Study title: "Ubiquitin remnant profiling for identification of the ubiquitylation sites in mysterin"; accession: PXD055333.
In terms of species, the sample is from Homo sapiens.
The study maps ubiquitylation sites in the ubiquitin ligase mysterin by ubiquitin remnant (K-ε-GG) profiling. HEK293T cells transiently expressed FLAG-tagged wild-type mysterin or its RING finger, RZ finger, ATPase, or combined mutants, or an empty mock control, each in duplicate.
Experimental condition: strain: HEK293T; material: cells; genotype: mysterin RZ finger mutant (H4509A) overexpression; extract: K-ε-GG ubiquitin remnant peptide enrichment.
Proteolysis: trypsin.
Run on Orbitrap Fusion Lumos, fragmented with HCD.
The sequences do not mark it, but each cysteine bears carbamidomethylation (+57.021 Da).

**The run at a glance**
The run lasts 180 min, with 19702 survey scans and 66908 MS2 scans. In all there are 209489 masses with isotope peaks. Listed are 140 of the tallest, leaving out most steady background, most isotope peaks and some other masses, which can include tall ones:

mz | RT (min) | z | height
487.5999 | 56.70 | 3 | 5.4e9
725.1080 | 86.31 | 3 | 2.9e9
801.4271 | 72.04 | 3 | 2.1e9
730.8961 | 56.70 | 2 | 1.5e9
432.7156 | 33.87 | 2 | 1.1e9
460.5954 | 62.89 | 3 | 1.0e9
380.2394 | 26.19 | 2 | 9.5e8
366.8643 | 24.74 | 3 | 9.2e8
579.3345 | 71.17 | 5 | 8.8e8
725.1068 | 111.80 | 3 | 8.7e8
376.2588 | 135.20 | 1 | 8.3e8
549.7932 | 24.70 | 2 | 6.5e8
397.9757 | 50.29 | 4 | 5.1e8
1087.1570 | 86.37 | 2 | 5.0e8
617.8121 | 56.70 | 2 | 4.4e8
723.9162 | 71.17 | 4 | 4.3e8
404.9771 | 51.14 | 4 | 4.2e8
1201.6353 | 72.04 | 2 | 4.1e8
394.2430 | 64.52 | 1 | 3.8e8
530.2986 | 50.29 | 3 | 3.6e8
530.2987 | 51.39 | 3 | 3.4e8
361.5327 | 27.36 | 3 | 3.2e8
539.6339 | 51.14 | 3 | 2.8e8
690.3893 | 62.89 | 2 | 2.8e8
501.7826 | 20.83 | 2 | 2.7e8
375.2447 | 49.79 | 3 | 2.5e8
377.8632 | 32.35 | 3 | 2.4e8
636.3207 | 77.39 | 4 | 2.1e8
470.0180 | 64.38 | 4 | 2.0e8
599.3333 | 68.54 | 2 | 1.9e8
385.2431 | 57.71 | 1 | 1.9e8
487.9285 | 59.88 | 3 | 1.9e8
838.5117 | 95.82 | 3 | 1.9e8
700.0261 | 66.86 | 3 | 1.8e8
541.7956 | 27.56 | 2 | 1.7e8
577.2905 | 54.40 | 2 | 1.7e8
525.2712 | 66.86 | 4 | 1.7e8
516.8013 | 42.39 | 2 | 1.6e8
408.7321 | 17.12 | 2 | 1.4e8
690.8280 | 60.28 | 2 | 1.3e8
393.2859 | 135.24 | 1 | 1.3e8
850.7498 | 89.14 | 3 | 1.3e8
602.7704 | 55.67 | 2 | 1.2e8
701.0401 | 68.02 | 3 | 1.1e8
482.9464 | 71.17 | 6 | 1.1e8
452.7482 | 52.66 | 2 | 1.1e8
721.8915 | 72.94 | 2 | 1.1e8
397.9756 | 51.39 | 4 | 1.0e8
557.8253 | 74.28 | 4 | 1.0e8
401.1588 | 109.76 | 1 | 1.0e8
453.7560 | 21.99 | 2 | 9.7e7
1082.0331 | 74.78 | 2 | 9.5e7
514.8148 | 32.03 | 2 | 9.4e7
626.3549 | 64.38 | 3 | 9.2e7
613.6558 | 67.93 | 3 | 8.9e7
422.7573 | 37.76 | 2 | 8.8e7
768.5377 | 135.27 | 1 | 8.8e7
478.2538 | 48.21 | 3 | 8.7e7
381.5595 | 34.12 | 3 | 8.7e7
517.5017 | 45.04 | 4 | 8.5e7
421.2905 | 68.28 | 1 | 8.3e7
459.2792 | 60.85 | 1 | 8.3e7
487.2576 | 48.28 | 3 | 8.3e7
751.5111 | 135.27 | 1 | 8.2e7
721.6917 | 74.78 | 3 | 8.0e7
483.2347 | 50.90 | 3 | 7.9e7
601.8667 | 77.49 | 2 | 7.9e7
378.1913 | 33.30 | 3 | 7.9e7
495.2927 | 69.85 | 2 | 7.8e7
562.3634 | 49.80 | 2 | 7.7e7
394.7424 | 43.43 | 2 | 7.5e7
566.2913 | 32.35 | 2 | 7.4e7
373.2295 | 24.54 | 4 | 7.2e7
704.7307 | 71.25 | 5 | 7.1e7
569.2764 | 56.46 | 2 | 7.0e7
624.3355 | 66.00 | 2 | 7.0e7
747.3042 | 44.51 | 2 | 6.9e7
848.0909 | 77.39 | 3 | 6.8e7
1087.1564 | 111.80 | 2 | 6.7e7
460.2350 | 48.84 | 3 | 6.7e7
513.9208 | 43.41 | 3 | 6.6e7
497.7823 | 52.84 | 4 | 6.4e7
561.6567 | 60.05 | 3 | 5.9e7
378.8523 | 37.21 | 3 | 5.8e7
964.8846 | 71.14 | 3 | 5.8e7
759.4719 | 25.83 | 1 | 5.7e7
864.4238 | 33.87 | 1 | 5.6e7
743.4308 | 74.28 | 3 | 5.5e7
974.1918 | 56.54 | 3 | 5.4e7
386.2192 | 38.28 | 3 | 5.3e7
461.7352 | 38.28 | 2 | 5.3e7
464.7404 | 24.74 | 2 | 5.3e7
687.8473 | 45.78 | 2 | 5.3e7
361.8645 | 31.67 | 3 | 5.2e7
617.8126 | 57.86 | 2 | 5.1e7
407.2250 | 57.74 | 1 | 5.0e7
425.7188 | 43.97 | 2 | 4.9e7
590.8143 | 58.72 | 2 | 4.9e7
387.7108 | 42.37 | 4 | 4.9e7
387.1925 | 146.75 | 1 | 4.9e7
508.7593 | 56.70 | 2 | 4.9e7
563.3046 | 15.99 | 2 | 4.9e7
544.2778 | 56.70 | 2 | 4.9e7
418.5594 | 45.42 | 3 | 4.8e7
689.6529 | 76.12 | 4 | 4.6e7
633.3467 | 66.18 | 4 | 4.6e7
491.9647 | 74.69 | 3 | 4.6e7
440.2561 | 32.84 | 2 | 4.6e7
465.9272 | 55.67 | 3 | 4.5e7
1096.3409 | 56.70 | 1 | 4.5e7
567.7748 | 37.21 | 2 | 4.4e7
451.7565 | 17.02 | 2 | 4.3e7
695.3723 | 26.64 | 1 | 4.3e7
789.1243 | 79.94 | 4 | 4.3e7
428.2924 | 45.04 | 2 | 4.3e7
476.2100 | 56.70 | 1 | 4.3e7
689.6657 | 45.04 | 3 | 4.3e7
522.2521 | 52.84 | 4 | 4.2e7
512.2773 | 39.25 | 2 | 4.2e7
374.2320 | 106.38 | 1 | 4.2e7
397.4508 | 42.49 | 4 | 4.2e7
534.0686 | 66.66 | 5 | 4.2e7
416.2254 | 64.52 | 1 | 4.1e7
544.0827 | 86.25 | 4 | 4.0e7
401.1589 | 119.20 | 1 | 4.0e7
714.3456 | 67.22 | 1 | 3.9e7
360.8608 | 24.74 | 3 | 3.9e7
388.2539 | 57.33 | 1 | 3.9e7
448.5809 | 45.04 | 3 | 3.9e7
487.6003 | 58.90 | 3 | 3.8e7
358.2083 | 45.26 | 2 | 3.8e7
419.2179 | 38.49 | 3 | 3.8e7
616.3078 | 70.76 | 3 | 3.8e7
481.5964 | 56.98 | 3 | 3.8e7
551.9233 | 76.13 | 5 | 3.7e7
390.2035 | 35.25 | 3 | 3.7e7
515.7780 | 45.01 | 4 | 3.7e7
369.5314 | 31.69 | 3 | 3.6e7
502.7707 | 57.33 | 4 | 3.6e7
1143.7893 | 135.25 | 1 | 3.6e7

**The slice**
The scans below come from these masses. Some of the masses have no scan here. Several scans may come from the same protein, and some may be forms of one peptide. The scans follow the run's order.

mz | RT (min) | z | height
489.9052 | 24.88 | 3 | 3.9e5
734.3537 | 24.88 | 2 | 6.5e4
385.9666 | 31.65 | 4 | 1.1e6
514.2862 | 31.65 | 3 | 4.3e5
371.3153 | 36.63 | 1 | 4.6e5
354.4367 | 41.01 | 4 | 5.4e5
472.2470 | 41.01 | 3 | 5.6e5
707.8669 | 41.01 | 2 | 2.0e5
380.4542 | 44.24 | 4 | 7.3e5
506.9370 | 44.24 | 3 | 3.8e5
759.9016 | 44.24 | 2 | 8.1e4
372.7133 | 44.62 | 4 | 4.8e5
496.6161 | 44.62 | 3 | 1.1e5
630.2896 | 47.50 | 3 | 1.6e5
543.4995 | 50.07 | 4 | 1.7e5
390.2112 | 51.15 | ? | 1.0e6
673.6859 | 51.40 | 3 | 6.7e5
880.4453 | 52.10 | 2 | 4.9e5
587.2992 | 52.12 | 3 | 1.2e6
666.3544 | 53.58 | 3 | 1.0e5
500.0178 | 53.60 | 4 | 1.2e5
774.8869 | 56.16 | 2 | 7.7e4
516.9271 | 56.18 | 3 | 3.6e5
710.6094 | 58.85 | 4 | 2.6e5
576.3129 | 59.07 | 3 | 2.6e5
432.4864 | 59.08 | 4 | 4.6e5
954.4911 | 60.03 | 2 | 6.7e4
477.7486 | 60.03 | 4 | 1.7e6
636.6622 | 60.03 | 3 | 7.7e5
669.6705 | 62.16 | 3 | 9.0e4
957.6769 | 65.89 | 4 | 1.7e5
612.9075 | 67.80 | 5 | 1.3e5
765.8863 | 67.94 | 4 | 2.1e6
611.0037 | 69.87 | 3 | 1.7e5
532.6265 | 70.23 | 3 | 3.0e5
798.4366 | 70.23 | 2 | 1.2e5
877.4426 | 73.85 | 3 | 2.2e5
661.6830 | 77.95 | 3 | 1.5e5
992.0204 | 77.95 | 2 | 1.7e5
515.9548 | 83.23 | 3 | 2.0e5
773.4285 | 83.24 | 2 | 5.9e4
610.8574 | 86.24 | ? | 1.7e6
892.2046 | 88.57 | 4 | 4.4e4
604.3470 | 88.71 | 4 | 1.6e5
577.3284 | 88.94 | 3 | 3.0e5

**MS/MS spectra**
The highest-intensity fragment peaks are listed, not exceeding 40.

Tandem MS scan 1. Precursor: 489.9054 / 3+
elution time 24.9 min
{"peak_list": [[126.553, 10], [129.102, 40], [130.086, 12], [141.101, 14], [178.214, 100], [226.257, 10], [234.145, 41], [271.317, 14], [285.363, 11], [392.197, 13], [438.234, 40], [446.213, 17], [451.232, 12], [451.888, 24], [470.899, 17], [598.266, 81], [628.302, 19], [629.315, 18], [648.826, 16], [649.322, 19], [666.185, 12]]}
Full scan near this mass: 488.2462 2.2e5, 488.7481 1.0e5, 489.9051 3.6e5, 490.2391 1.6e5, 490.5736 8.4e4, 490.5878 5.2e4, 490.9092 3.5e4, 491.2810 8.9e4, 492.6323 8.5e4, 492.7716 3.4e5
Annotation: 234.15 y2+, 438.23 y4+, 598.27 y5+, 648.83 y10++, 470.90 y11+++, 628.30 b6+, 129.10 y1-H2O+, 130.09 y1-NH3+, 649.32 y10++ iso1
Candidate sequences:
#1 GNKQEAK(gg)CGFSK | probable, 85%
#2 anything else | unlikely, 15%
Source protein: Glutaredoxin-3 (GLRX3, O76003)

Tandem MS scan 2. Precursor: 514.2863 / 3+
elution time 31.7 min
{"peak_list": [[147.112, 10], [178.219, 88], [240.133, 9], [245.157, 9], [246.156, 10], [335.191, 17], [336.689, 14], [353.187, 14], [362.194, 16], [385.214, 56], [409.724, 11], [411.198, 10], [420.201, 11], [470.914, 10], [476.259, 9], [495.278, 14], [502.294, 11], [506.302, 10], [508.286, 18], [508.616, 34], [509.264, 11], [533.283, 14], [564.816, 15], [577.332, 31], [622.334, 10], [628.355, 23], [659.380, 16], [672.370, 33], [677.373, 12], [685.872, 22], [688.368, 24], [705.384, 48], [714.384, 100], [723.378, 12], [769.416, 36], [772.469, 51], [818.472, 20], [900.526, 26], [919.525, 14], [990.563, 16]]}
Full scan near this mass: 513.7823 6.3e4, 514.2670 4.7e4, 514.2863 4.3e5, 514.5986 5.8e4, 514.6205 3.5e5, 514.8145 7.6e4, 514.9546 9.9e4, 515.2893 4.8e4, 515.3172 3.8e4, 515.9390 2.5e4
Annotation: 147.11 y1+, 335.19 y3+, 577.33 y4+, 705.38 y5+, 818.47 y6+, 919.53 y7+, 990.56 y8+, 628.36 y10++, 685.87 y11++, 714.38 y12++, 622.33 b6+, 723.38 b7+, 362.19 b7++, 688.37 y5-NH3+, 677.37 y11-NH3++, 533.28 b5-H2O+, 353.19 b7-H2O++, 409.72 b8-H2O++, 508.29 p-H2O+++, 508.62 p-NH3+++
Candidate sequences:
#1 LGDKHATLQK(gg)STK | confident, 99%
Source protein: Transcription intermediary factor 1-beta (TRIM28, Q13263)

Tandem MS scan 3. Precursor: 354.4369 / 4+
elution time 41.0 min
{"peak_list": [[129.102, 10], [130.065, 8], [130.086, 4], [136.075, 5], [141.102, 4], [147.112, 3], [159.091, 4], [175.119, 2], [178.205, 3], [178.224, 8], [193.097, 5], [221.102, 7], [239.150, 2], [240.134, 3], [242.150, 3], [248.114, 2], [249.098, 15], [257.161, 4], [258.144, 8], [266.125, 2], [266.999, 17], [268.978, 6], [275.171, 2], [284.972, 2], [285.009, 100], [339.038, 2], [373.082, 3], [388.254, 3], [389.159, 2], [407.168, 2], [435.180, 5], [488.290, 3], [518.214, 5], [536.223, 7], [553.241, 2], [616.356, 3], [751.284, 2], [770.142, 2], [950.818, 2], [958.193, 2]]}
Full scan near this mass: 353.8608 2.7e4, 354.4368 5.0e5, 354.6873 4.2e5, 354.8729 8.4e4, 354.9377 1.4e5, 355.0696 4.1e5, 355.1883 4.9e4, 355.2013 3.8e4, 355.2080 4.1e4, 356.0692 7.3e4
Annotation: 147.11 y1+, 275.17 y2+, 388.25 y3+, 266.13 b2+, 129.10 y1-H2O+, 130.09 y1-NH3+, 257.16 y2-H2O+, 258.14 y2-NH3+, 248.11 b2-H2O+, 249.10 b2-NH3+, 435.18 b3-NH3+, 536.22 b4-NH3+, 159.09 immonium W
Candidate sequences:
#1 QHWTMTK(gg)IQK | confident, 99%
Source protein: Transcription intermediary factor 1-beta (TRIM28, Q13263)

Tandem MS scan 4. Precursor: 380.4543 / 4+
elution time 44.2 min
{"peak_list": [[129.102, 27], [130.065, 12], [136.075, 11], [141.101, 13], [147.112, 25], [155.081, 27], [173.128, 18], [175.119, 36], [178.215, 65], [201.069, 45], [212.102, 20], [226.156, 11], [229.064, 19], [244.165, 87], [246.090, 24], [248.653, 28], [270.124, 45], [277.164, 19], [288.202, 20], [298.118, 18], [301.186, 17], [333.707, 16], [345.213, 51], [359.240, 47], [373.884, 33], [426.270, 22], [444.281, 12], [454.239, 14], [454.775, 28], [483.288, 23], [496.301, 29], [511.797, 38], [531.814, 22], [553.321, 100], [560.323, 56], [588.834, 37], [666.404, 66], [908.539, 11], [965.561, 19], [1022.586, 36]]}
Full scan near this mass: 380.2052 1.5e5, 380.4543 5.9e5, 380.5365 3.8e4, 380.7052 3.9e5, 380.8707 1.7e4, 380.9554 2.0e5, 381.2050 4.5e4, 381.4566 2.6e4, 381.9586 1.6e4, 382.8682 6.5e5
Annotation: 175.12 y1+, 288.20 y2+, 359.24 y3+, 496.30 y4+, 248.65 y4++, 553.32 y5+, 277.16 y5++, 666.40 y6+, 333.71 y6++, 908.54 y7+, 454.78 y7++, 965.56 y8+, 483.29 y8++, 1022.59 y9+, 511.80 y9++, 560.32 y10++, 373.88 y10+++, 588.83 y11++, 246.09 b2+, 229.06 b2-NH3+, 155.08 int. PG, 212.10 int. NP, 454.24 int. PGGK(gg)
Candidate sequences:
#1 MNPGPGGK(gg)LGHALR | confident, 99%
Source protein: Reduced folate transporter (SLC19A1, P41440)

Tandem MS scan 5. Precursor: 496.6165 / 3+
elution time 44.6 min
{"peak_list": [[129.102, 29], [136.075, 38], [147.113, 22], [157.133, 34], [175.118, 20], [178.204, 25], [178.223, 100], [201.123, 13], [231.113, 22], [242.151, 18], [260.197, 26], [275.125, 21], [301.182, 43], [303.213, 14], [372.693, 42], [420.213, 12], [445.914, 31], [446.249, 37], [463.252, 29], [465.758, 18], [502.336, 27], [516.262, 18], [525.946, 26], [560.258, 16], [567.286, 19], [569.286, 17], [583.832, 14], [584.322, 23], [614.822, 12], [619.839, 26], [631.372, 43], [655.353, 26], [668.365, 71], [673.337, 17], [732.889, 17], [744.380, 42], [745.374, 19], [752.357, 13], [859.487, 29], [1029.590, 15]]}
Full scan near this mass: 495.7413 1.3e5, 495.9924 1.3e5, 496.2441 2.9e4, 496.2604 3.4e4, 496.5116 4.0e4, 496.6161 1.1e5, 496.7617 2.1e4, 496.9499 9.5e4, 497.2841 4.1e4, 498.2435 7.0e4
Annotation: 147.11 y1+, 260.20 y2+, 502.34 y3+, 631.37 y4+, 859.49 y6+, 1029.59 y8+, 583.83 y9++, 516.26 b5+, 744.38 b7+, 372.69 b7++, 614.82 b10++, 129.10 y1-H2O+, 157.13 a2+
Candidate sequences:
#1 ALHHGIDLEK(gg)IK | confident, 99%
Source protein: Aspartate--tRNA ligase, cytoplasmic (DARS1, P14868)

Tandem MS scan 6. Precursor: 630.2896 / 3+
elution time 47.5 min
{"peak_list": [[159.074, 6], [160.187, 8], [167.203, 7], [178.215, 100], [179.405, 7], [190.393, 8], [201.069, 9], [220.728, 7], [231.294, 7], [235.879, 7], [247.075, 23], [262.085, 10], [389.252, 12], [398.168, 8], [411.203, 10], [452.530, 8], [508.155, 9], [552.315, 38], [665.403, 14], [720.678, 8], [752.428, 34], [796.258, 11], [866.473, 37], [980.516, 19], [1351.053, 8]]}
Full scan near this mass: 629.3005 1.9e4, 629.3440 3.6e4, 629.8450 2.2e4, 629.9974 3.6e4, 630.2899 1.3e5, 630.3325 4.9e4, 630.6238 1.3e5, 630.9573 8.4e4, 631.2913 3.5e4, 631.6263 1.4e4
Annotation: 389.25 y2+, 552.32 y3+, 665.40 y4+, 752.43 y5+, 866.47 y6+, 980.52 y7+, 247.08 b2+, 508.16 b4+, 796.26 b7+, 262.09 int. TC
Candidate sequences:
#1 MDTCSSNLNNSIYK(gg)K | probable, 95%
Source protein: Proteinase-activated receptor 1 (F2R, P25116)

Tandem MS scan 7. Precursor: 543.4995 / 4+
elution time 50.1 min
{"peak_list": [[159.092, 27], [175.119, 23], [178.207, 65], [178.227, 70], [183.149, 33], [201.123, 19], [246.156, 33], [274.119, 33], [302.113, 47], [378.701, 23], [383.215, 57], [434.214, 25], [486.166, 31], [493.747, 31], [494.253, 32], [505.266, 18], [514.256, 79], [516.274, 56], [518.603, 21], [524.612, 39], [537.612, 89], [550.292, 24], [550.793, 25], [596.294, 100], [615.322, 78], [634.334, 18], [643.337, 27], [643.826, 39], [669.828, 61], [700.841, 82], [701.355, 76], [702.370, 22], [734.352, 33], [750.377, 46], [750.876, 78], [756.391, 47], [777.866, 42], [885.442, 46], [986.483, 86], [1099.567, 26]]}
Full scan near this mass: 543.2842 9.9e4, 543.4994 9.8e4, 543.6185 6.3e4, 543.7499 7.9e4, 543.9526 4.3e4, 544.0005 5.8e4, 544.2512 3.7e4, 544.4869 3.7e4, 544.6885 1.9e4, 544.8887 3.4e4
Annotation: 516.27 y9++, 596.29 y10++, 669.83 y11++, 734.35 y12++, 777.87 y13++, 201.12 y2-NH3+, 486.17 b4-H2O+
Candidate sequences:
#1 EMQDLSEFCSDK(gg)PKSGAK | unlikely, 35%
#2 EMQDLSEFCSDKPK(gg)SGAK | unlikely, 35%
#3 EMQDLSEFCSDKPKSGAK(gg) | unlikely, 15%
Localization is not certain.
Source protein: PAT complex subunit CCDC47 (CCDC47, Q96A33)

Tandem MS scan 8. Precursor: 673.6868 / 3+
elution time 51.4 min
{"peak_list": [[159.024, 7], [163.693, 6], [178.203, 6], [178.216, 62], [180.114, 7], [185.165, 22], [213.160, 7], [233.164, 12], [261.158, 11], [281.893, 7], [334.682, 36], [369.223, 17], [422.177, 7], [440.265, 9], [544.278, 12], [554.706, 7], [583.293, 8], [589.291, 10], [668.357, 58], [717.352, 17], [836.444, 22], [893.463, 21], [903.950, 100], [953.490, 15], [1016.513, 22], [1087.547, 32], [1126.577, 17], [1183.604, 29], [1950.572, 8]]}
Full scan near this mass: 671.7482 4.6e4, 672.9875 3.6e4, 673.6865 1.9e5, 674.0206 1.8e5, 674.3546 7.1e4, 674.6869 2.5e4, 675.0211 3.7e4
Annotation: 369.22 y3+, 440.27 y4+, 668.36 y6+, 334.68 y6++, 836.44 y8+, 893.46 y9+, 903.95 y18++, 953.49 y19++, 213.16 b2+, 1126.58 b11+, 1183.60 b12+, 589.29 y12-H2O++, 717.35 y15-NH3++, 583.29 b12-H2O++, 185.17 a2+
Candidate sequences:
#1 IVAERPGTNSTGPAPMAPPR | probable, 90%
Source protein: Transcription intermediary factor 1-beta (TRIM28, Q13263)

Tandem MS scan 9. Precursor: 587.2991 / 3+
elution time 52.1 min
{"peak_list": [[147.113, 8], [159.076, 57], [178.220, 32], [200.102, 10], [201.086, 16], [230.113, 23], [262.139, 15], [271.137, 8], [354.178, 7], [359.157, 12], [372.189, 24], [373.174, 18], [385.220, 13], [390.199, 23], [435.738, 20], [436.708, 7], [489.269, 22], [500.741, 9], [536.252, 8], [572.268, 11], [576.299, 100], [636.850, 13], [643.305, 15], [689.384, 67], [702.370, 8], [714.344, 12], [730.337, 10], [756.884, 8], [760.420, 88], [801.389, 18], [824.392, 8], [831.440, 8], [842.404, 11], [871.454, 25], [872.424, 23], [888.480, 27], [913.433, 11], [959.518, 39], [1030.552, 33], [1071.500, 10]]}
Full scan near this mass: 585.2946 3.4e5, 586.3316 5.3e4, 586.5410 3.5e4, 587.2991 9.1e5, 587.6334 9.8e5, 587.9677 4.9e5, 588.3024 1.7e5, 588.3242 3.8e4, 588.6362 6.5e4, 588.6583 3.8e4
Annotation: 147.11 y1+, 262.14 y2+, 390.20 y3+, 489.27 y4+, 576.30 y5+, 689.38 y6+, 760.42 y7+, 888.48 y8+, 959.52 y9+, 1030.55 y10+, 636.85 y11++, 159.08 b2+, 230.11 b3+, 359.16 b4+, 730.34 b6+, 436.71 b8++, 500.74 b9++, 1071.50 b10+, 536.25 b10++, 372.19 y3-H2O+, 373.17 y3-NH3+, 871.45 y8-NH3+, 435.74 y8-H2O++, 756.88 y13-H2O++, 200.10 int. AQ, 201.09 int. AE, 385.22 int. K(gg)AA, 572.27 int. AEEK(gg)
Candidate sequences:
#1 SAAEEK(gg)AAQALSVQDK | confident, 99%
Source protein: Reduced folate transporter (SLC19A1, P41440)

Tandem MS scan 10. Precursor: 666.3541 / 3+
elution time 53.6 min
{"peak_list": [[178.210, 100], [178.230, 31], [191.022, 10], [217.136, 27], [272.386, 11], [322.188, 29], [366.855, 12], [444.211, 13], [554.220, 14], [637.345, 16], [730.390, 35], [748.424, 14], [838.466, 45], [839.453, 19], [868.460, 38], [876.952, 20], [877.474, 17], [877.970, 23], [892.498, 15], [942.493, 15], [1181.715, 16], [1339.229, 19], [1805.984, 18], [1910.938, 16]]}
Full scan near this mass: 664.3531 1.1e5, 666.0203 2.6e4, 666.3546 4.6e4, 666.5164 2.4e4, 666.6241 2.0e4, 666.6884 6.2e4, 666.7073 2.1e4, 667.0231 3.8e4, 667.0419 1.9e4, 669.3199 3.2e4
Annotation: 730.39 y5+, 1181.72 y9+, 748.42 y12++, 876.95 y14++, 942.49 y15++, 868.46 y14-NH3++, 217.14 a2+
Candidate sequences:
#1 IMQEEGQPLKLPDTK(gg)R | probable, 90%
Source protein: PAT complex subunit CCDC47 (CCDC47, Q96A33)

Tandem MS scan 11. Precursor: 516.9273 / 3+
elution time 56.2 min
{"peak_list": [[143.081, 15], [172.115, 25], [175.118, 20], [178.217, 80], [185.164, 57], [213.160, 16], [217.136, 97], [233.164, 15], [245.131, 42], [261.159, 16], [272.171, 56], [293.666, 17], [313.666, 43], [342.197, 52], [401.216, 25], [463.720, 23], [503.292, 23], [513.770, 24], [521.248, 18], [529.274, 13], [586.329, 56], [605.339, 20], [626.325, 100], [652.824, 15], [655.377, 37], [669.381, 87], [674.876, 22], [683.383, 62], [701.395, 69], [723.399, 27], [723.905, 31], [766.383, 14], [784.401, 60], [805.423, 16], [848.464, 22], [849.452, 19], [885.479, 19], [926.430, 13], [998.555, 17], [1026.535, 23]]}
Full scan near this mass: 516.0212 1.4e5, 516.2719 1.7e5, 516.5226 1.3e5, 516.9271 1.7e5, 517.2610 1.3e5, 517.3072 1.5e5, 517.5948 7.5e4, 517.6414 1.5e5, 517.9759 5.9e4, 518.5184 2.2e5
Annotation: 175.12 y1+, 272.17 y2+, 401.22 y3+, 529.27 y4+, 626.33 y5+, 313.67 y5++, 784.40 y7+, 1026.54 y8+, 513.77 y8++, 652.82 y10++, 245.13 b2+, 766.38 y7-H2O+, 217.14 a2+
Candidate sequences:
#1 MLFMK(gg)GTPQEPR | confident, 99%
Source protein: Glutaredoxin-3 (GLRX3, O76003)

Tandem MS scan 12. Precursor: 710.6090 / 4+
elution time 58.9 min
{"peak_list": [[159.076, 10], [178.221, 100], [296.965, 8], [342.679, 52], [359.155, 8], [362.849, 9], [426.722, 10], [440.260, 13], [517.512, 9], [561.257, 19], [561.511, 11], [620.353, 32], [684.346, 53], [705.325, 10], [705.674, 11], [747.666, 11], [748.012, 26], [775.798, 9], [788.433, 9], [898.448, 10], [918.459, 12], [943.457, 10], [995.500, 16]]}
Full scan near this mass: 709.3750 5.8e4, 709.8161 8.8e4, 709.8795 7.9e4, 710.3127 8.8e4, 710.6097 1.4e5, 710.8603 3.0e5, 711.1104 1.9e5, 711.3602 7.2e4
Annotation: 440.26 y4+, 684.35 y6+, 342.68 y6++, 426.72 y8++, 159.08 b2+, 359.16 b4+, 918.46 b8+, 620.35 y6-CH4SO+, 788.43 y8-CH4SO+
Candidate sequences:
#1 SAEAFGK(gg)IVAERPGTNSTGPAPM(ox)APPR | possible, 60%
#2 anything else | possible, 40%
Source protein: Transcription intermediary factor 1-beta (TRIM28, Q13263), if the peptide is right

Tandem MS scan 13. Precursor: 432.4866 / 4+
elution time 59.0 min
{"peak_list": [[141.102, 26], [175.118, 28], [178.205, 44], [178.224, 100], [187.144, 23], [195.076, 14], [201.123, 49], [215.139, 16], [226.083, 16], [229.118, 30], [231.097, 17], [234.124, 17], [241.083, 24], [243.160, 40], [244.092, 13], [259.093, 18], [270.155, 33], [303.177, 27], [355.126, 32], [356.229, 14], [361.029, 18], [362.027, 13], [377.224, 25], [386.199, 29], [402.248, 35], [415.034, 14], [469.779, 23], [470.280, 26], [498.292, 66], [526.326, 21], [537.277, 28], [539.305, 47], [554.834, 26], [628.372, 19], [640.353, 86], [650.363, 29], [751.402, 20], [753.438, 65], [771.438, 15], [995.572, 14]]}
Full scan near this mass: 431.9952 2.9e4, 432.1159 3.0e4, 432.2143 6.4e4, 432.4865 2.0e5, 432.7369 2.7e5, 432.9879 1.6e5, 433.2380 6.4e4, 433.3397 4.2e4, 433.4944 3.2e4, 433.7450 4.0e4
Annotation: 175.12 y1+, 303.18 y2+, 402.25 y3+, 539.31 y4+, 270.16 y4++, 640.35 y5+, 753.44 y6+, 377.22 y6++, 995.57 y7+, 498.29 y7++, 554.83 y8++, 628.37 y9++, 229.12 b2+, 201.12 a2+, 187.14 int. LT-CO, 215.14 int. LT, 226.08 int. EN-H2O, 231.10 int. EE-CO, 241.08 int. EE-H2O, 244.09 int. EN, 259.09 int. EE, 356.23 int. LK(gg)
Candidate sequences:
#1 VEENFLK(gg)LTHVQR | confident, 99%
Source protein: PAT complex subunit CCDC47 (CCDC47, Q96A33)

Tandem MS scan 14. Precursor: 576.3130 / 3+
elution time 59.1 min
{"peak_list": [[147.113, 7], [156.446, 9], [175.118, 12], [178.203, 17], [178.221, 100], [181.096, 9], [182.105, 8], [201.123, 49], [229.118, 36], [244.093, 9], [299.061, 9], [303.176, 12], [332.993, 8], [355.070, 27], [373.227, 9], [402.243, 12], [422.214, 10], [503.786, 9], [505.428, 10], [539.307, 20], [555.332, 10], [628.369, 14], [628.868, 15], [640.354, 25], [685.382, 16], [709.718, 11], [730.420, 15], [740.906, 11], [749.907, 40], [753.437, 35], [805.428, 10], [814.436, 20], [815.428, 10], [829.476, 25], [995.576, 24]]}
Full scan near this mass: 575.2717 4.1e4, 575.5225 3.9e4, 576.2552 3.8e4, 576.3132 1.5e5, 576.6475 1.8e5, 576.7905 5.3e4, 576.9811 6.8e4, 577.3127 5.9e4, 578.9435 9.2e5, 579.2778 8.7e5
Same neutral mass as scan 13, in a different charge state and at about the same time. The peaks in common include scan 13's y1+, y2+, y3+, y4+, y5+, y6+, y7+ and y9++.
Annotation: 175.12 y1+, 303.18 y2+, 402.24 y3+, 539.31 y4+, 640.35 y5+, 753.44 y6+, 995.58 y7+, 628.37 y9++, 685.38 y10++, 749.91 y11++, 814.44 y12++, 229.12 b2+, 740.91 y11-H2O++, 805.43 y12-H2O++, 201.12 a2+, 244.09 int. EN, 628.87 y9++ iso1
Candidate sequences:
#1 VEENFLK(gg)LTHVQR | confident, 99%
Source protein: PAT complex subunit CCDC47 (CCDC47, Q96A33)

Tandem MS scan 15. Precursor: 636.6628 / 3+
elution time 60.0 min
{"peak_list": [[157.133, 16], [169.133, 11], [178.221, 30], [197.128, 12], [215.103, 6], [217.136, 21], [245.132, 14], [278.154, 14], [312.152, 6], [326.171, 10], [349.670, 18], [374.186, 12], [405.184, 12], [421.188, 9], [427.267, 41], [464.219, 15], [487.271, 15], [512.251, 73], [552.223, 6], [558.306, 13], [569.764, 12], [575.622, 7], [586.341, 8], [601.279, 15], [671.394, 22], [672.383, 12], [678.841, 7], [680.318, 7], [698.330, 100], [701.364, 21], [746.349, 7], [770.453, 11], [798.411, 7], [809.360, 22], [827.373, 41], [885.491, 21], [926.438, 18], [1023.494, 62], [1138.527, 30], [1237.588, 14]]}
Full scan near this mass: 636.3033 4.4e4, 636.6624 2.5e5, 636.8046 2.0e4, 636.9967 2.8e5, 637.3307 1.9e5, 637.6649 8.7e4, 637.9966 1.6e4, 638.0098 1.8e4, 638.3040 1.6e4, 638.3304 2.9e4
Annotation: 278.15 y2+, 464.22 y4+, 601.28 y5+, 698.33 y6+, 349.67 y6++, 827.37 y7+, 926.44 y8+, 1023.49 y9+, 512.25 y9++, 1138.53 y10+, 569.76 y10++, 1237.59 y11+, 427.27 b3+, 558.31 b4+, 671.39 b5+, 770.45 b6+, 885.49 b7+, 680.32 y6-H2O+, 809.36 y7-H2O+, 405.18 y7-H2O++, 157.13 a2+, 169.13 int. PV-CO, 197.13 int. PV, 215.10 int. VD, 217.14 int. MI-CO, 245.13 int. MI, 326.17 int. PVE, 374.19 int. K(gg)M, 487.27 int. LK(gg)M, 552.22 int. PHGEM, 586.34 int. K(gg)MIV
Candidate sequences:
#1 ALK(gg)MIVDPVEPHGEMK | confident, 99%
Source protein: Transcription intermediary factor 1-beta (TRIM28, Q13263)

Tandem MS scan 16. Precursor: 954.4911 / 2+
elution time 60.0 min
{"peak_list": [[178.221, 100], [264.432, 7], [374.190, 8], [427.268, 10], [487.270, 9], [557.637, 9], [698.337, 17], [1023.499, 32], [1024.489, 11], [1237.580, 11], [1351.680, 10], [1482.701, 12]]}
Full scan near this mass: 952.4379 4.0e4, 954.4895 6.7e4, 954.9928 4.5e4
Same neutral mass as scan 15, at another charge and at about the same time. Recurring here: that scan's b3+, y6+, y9+ and y11+.
Annotation: 698.34 y6+, 1023.50 y9+, 1237.58 y11+, 427.27 b3+, 487.27 int. LK(gg)M
Candidate sequences:
#1 ALK(gg)MIVDPVEPHGEMK | probable, 90%
Source protein: Transcription intermediary factor 1-beta (TRIM28, Q13263)

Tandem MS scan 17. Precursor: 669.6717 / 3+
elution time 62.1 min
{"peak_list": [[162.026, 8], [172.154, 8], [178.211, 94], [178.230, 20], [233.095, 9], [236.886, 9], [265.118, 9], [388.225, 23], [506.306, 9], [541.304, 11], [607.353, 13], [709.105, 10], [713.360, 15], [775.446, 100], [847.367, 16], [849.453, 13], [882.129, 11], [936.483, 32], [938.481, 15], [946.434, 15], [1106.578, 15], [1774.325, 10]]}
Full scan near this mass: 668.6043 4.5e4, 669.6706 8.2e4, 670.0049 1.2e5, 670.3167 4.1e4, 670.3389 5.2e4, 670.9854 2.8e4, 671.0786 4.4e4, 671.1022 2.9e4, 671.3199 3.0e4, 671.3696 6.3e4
Annotation: 506.31 y4+, 607.35 y5+, 775.45 y7+, 388.23 y7++, 847.37 b6+, 946.43 b7+
Candidate sequences:
#1 SCEK(gg)EVVSAQPATFLAR | probable, 90%
Source protein: Progranulin (GRN, P28799)

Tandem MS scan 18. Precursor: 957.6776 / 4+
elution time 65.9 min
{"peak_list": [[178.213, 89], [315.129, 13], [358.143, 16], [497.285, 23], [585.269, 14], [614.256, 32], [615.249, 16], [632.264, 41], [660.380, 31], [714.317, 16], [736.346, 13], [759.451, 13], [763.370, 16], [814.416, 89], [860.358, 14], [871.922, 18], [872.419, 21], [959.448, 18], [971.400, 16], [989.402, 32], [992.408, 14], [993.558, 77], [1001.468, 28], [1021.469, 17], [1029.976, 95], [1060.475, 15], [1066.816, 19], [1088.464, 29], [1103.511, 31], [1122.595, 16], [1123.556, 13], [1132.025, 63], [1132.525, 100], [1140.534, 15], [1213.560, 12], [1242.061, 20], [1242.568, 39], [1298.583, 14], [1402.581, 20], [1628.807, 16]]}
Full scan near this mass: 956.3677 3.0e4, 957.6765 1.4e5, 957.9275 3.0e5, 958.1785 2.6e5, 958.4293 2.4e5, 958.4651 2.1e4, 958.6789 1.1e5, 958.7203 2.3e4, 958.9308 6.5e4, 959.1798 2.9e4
Annotation: 660.38 y5+, 759.45 y6+, 993.56 y8+, 497.29 y8++, 1122.60 y9+, 814.42 y14++, 871.92 y15++, 1001.47 y18++, 1029.98 y19++, 1103.51 y20++, 1132.03 y21++, 1213.56 y22++, 1242.06 y23++, 632.26 b7+, 860.36 b9+, 989.40 b10+, 1088.46 b11+, 1402.58 b14+, 1021.47 y19-NH3++, 614.26 b7-H2O+, 971.40 b10-H2O+, 1060.48 a11+, 315.13 int. QEG, 358.14 int. PME, 585.27 int. PMEVQ, 714.32 int. PMEVQE, 872.42 y15++ iso1, 1132.53 y21++ iso1, 1242.57 y23++ iso1
Candidate sequences:
#1 QGSGSSQPMEVQEGYGFGSGDDPYSSAEPHVSGVK(gg)R | probable, 90%
Source protein: Transcription intermediary factor 1-beta (TRIM28, Q13263)

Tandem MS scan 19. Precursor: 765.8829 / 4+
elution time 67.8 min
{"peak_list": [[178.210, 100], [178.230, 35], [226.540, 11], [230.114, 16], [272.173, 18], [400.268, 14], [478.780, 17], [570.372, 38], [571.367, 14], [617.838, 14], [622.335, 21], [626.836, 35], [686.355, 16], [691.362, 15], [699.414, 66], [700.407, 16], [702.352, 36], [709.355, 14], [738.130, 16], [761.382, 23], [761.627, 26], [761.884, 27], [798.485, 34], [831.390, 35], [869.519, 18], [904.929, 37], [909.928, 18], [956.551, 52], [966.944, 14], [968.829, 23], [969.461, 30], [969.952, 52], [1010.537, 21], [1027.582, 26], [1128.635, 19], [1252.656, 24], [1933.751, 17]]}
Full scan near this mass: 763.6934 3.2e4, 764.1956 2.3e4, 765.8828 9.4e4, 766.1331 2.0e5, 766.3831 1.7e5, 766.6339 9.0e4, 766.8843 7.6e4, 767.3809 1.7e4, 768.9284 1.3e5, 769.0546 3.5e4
Annotation: 272.17 y2+, 400.27 y3+, 570.37 y5+, 699.41 y6+, 798.49 y7+, 869.52 y8+, 956.55 y9+, 478.78 y9++, 1027.58 y10+, 1128.64 y11+, 622.34 y12++, 702.35 y13++, 831.39 y15++, 904.93 y16++, 969.46 y17++, 1010.54 b9+, 1252.66 b11+, 626.84 b11++, 966.94 b16++, 617.84 b11-H2O++, 691.36 b12-H2O++, 761.38 p-H2O++++, 761.63 p-NH3++++, 230.11 int. ASA, 761.88 p-NH3++++ iso1
Candidate sequences:
#1 GTGK(gg)ERPGLIEFEECDTASAVEGIKPR | confident, 99%
Source protein: F-BAR domain only protein 2 (FCHO2, Q0JRZ9)

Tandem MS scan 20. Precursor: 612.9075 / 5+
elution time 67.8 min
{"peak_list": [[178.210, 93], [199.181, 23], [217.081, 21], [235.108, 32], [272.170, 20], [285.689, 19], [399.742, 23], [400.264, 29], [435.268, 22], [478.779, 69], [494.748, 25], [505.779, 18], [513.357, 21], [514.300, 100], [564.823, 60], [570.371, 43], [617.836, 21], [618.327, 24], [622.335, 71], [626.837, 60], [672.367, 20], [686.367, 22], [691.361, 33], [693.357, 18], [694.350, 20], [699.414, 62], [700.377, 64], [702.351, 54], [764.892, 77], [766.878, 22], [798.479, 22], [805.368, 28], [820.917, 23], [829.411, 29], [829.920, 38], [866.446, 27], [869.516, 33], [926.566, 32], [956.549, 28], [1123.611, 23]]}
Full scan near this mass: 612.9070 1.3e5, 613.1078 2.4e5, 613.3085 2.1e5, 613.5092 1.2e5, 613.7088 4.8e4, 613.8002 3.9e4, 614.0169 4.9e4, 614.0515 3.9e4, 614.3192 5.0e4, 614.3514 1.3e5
Same neutral mass as scan 19, in a different charge state and at about the same time. Shared peaks include that scan's y5+, y6+, y7+, y8+, y9+, y9++, y12++ and y13++.
Annotation: 272.17 y2+, 400.26 y3+, 513.36 y4+, 570.37 y5+, 285.69 y5++, 699.41 y6+, 798.48 y7+, 399.74 y7++, 869.52 y8+, 435.27 y8++, 956.55 y9+, 478.78 y9++, 514.30 y10++, 564.82 y11++, 622.34 y12++, 702.35 y13++, 766.88 y14++, 505.78 b9++, 1123.61 b10+, 626.84 b11++, 700.38 b12++, 764.89 b13++, 829.41 b14++, 693.36 y13-H2O++, 617.84 b11-H2O++, 618.33 b11-NH3++, 691.36 b12-H2O++, 217.08 int. DT
Candidate sequences:
#1 GTGK(gg)ERPGLIEFEECDTASAVEGIKPR | confident, 99%
Source protein: F-BAR domain only protein 2 (FCHO2, Q0JRZ9)

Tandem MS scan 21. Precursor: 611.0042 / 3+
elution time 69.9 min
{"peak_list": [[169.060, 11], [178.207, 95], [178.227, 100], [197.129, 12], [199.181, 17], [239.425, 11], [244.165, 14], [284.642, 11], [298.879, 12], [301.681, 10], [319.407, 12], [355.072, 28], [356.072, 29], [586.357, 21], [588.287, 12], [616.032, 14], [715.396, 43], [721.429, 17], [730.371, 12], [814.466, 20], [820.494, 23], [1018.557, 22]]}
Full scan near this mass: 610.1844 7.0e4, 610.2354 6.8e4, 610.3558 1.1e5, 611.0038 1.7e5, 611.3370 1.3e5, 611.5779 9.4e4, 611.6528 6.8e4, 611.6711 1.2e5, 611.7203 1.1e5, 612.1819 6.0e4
Annotation: 244.17 y2+, 586.36 y5+, 715.40 y6+, 814.47 y7+, 1018.56 y9+
Candidate sequences:
#1 ETLINK(gg)GFVEIQTPK | probable, 90%
Source protein: Aspartate--tRNA ligase, cytoplasmic (DARS1, P14868)

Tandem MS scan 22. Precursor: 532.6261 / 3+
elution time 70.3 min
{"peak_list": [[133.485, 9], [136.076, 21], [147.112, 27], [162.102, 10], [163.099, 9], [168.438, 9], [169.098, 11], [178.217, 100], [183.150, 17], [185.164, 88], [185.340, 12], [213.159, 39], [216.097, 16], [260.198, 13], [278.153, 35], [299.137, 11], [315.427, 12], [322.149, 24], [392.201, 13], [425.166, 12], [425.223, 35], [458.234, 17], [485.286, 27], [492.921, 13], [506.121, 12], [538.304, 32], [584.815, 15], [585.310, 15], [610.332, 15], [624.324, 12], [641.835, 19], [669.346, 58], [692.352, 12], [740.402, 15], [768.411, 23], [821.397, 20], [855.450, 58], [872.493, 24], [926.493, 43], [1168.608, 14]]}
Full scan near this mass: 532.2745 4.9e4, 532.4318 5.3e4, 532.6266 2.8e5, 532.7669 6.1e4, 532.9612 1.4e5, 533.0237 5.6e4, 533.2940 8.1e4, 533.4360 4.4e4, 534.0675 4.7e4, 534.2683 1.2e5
Annotation: 147.11 y1+, 278.15 y2+, 425.22 y3+, 538.30 y4+, 669.35 y5+, 768.41 y6+, 855.45 y7+, 926.49 y8+, 1168.61 y9+, 584.82 y9++, 641.84 y10++, 692.35 y11++, 213.16 b2+, 185.16 a2+, 216.10 int. TN, 392.20 int. MLF, 458.23 int. TNK(gg)
Candidate sequences:
#1 VLTNK(gg)ASVMLFMK | confident, 99%
Source protein: Glutaredoxin-3 (GLRX3, O76003)

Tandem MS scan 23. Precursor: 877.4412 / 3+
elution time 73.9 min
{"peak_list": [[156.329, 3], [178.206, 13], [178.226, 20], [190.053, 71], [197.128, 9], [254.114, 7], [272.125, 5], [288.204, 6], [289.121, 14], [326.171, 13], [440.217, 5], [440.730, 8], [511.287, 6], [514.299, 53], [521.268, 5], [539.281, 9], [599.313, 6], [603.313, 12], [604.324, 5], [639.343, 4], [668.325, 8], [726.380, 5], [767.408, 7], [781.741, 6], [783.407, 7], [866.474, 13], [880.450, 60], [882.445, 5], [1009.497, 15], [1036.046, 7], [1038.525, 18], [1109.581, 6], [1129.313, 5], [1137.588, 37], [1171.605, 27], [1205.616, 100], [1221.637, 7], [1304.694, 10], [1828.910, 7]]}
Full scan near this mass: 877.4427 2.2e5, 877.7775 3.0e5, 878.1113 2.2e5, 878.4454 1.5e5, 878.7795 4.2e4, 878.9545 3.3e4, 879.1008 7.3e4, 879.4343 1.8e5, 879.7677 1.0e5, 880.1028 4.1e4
Annotation: 288.20 y2+, 514.30 y4+, 726.38 y6+, 783.41 y7+, 880.45 y8+, 440.73 y8++, 1009.50 y9+, 1205.62 y11+, 603.31 y11++, 1304.69 y12+, 1036.05 y18++, 1171.61 y21++, 190.05 b1+, 289.12 b2+, 197.13 int. VP, 254.11 int. PSS-H2O, 272.13 int. PSS, 326.17 int. PVE, 440.22 int. PSSPA, 539.28 int. PSSPAV, 599.31 int. VEK(gg)Q, 639.34 int. PAVEK(gg), 767.41 int. PAVEK(gg)Q
Candidate sequences:
#1 (ac)-M(ox)VPSSPAVEK(gg)QVPVEPGPDPELR | confident, 99%
Source protein: Reduced folate transporter (SLC19A1, P41440)

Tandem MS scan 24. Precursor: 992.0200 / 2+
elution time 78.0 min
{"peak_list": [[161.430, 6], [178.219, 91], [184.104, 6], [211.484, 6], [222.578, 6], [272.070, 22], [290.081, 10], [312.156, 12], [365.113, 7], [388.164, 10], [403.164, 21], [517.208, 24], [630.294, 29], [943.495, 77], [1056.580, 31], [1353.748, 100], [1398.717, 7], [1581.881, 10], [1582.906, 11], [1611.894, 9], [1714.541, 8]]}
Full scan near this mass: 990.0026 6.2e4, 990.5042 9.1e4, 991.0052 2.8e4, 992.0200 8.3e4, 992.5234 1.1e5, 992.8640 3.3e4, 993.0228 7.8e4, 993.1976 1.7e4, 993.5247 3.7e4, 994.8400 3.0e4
Annotation: 943.50 y8+, 1056.58 y9+, 1353.75 y12+, 290.08 b2+, 403.16 b3+, 517.21 b4+, 630.29 b5+, 272.07 b2-H2O+, 388.16 int. CIN
Candidate sequences:
#1 (ac)-SCINLPTVLPGSPSK(gg)TR | probable, 90%
Source protein: Thymidine kinase, cytosolic (TK1, P04183)

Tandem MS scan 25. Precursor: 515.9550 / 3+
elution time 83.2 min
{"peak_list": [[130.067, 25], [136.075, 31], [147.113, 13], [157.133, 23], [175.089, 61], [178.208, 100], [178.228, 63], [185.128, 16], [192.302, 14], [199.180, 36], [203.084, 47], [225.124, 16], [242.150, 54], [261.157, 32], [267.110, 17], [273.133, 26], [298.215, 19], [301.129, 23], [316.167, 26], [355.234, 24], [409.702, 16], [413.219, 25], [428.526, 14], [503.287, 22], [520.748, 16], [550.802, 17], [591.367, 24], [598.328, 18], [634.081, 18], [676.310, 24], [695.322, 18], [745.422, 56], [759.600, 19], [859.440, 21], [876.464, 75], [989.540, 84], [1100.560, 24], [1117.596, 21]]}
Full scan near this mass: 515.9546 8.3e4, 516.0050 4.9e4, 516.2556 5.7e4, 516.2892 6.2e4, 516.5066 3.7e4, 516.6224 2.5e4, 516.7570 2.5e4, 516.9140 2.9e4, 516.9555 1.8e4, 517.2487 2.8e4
Annotation: 147.11 y1+, 261.16 y2+, 503.29 y4+, 745.42 y5+, 876.46 y6+, 989.54 y7+, 1117.60 y8+, 203.08 b2+, 316.17 b3+, 859.44 y6-NH3+, 1100.56 y8-NH3+, 550.80 y8-NH3++, 175.09 a2+, 157.13 int. AI-CO, 185.13 int. AI, 242.15 int. LQ, 298.22 int. AIL, 355.23 int. ILQ
Candidate sequences:
#1 MAILQIMK(gg)ELNK | confident, 99%
Source protein: Transcription intermediary factor 1-beta (TRIM28, Q13263)

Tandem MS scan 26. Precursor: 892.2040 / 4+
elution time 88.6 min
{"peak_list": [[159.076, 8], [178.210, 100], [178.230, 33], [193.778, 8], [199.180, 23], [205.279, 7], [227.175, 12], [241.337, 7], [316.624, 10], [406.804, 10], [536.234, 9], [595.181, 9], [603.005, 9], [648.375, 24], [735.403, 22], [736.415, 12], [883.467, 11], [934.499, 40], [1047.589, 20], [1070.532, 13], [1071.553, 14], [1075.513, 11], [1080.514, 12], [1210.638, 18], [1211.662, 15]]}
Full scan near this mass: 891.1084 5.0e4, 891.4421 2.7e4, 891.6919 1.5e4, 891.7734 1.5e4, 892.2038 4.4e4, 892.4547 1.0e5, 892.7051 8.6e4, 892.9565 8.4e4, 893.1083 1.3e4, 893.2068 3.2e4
Annotation: 648.38 y5+, 735.40 y6+, 934.50 y8+, 1047.59 y9+, 1210.64 y10+, 227.18 b2+, 1070.53 b12+, 199.18 a2+
Candidate sequences:
#1 IISAASEGGANVFTVSYFK(gg)NNAYLAQSPQLYK | possible, 60%
#2 anything else | possible, 40%
Source protein: Aspartate--tRNA ligase, cytoplasmic (DARS1, P14868), if the peptide is right

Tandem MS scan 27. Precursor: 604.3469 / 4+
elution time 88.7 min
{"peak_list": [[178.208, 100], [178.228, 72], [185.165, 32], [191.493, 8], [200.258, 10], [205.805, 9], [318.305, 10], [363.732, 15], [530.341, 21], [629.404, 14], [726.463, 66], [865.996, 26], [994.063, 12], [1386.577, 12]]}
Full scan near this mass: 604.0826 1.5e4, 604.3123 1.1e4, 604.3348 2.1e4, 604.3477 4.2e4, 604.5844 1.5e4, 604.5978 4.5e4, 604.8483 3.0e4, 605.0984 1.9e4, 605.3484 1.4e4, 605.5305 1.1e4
Annotation: 530.34 y3+, 629.40 y4+, 726.46 y5+, 363.73 y5++, 866.00 y14++, 185.17 a2+
Candidate sequences:
#1 VLSEAAISASLEKFEIPVK(gg)IR | possible, 60%
#2 anything else | possible, 40%
Source protein: Fatty acid CoA ligase Acsl3 (ACSL3, O95573), if the peptide is right

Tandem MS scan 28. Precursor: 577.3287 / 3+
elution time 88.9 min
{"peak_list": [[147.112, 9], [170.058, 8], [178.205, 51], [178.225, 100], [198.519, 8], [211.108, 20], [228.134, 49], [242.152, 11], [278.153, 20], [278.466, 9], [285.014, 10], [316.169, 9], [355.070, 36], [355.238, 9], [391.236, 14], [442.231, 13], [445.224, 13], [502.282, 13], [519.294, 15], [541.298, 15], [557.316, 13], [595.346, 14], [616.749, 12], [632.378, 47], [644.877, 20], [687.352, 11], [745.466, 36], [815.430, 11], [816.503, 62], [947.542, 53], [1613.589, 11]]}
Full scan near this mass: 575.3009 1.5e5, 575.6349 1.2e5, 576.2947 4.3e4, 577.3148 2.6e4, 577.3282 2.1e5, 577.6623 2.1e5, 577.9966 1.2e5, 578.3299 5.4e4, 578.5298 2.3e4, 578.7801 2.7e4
Annotation: 147.11 y1+, 278.15 y2+, 391.24 y3+, 519.29 y4+, 632.38 y5+, 745.47 y6+, 816.50 y7+, 947.54 y8+, 595.35 y9++, 644.88 y10++, 228.13 b2+, 442.23 b4+, 541.30 b5+, 211.11 b2-NH3+, 242.15 int. LQ, 316.17 int. MAI, 445.22 int. K(gg)MA
Candidate sequences:
#1 VQVDVK(gg)MAILQIMK | confident, 99%
Source protein: Transcription intermediary factor 1-beta (TRIM28, Q13263)

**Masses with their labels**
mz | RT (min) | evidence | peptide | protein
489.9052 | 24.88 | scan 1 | GNKQEAK(gg)CGFSK | GLRX3
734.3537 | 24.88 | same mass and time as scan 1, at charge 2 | GNKQEAK(gg)CGFSK | GLRX3
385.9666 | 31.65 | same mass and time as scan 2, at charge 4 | LGDKHATLQK(gg)STK | TRIM28
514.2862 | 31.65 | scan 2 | LGDKHATLQK(gg)STK | TRIM28
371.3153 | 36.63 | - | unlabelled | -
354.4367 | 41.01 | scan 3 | QHWTMTK(gg)IQK | TRIM28
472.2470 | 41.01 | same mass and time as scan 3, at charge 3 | QHWTMTK(gg)IQK | TRIM28
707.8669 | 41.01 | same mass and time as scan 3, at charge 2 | QHWTMTK(gg)IQK | TRIM28
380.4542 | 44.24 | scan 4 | MNPGPGGK(gg)LGHALR | SLC19A1
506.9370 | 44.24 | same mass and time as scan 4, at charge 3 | MNPGPGGK(gg)LGHALR | SLC19A1
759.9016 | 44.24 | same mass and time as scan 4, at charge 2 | MNPGPGGK(gg)LGHALR | SLC19A1
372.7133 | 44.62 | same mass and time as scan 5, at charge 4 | ALHHGIDLEK(gg)IK | DARS1
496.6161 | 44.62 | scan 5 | ALHHGIDLEK(gg)IK | DARS1
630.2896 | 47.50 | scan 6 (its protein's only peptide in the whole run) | MDTCSSNLNNSIYK(gg)K | F2R (rests on one peptide)
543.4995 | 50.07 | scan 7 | EMQDLSEFCSDK(gg)PKSGAK (site uncertain) | CCDC47
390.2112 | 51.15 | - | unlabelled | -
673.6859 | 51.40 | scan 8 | IVAERPGTNSTGPAPMAPPR | TRIM28
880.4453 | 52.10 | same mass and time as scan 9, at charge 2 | SAAEEK(gg)AAQALSVQDK | SLC19A1
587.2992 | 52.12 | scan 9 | SAAEEK(gg)AAQALSVQDK | SLC19A1
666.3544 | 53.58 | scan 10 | IMQEEGQPLKLPDTK(gg)R | CCDC47
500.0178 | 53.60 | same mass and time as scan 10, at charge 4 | IMQEEGQPLKLPDTK(gg)R | CCDC47
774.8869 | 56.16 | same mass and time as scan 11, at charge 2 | MLFMK(gg)GTPQEPR | GLRX3
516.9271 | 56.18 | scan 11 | MLFMK(gg)GTPQEPR | GLRX3
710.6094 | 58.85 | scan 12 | SAEAFGK(gg)IVAERPGTNSTGPAPM(ox)APPR (uncertain) | TRIM28, if the peptide is right
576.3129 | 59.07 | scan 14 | VEENFLK(gg)LTHVQR | CCDC47
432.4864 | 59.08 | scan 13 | VEENFLK(gg)LTHVQR | CCDC47
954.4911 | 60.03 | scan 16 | ALK(gg)MIVDPVEPHGEMK | TRIM28
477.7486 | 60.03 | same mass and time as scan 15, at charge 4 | ALK(gg)MIVDPVEPHGEMK | TRIM28
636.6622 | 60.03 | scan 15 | ALK(gg)MIVDPVEPHGEMK | TRIM28
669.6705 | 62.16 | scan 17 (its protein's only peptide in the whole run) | SCEK(gg)EVVSAQPATFLAR | GRN (rests on one peptide)
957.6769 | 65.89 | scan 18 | QGSGSSQPMEVQEGYGFGSGDDPYSSAEPHVSGVK(gg)R | TRIM28
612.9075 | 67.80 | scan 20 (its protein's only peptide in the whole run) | GTGK(gg)ERPGLIEFEECDTASAVEGIKPR | FCHO2 (rests on one peptide)
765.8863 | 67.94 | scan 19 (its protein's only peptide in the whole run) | GTGK(gg)ERPGLIEFEECDTASAVEGIKPR | FCHO2 (rests on one peptide)
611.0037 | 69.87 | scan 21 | ETLINK(gg)GFVEIQTPK | DARS1
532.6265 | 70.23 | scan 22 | VLTNK(gg)ASVMLFMK | GLRX3
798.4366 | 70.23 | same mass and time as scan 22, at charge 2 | VLTNK(gg)ASVMLFMK | GLRX3
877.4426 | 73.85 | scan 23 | (ac)-M(ox)VPSSPAVEK(gg)QVPVEPGPDPELR | SLC19A1
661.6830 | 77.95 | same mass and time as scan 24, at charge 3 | (ac)-SCINLPTVLPGSPSK(gg)TR | TK1
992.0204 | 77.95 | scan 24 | (ac)-SCINLPTVLPGSPSK(gg)TR | TK1
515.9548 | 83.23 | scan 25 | MAILQIMK(gg)ELNK | TRIM28
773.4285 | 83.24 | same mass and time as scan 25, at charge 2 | MAILQIMK(gg)ELNK | TRIM28
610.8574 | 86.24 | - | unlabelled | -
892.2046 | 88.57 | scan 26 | IISAASEGGANVFTVSYFK(gg)NNAYLAQSPQLYK (uncertain) | DARS1, if the peptide is right
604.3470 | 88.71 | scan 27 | VLSEAAISASLEKFEIPVK(gg)IR (uncertain) | ACSL3, if the peptide is right
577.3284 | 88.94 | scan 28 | VQVDVK(gg)MAILQIMK | TRIM28

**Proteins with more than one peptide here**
- Scans 1, 11 and 22: 3 peptides of Glutaredoxin-3 (GLRX3, O76003). These scans cover residues 147-158 and 241-265 of its 335 residues.
- Scans 2, 3, 8, 15, 16, 18, 25 and 28: 7 peptides of Transcription intermediary factor 1-beta (TRIM28, Q13263). These scans cover residues 263-275, 291-308, 331-340, 375-390, 408-427 and 435-470 of its 835 residues. Scan 12 may belong here too.
- Scans 4, 9 and 23: 3 peptides of Reduced folate transporter (SLC19A1, P41440). These scans cover residues 1-23, 230-243 and 474-489 of its 591 residues.
- Scans 5 and 21: 2 peptides of Aspartate--tRNA ligase, cytoplasmic (DARS1, P14868). These scans cover residues 208-222 and 442-453 of its 501 residues. Scan 26 may belong here too.
- Scans 7, 10, 13 and 14: 3 peptides of PAT complex subunit CCDC47 (CCDC47, Q96A33). These scans cover residues 275-292, 342-357 and 413-425 of its 483 residues.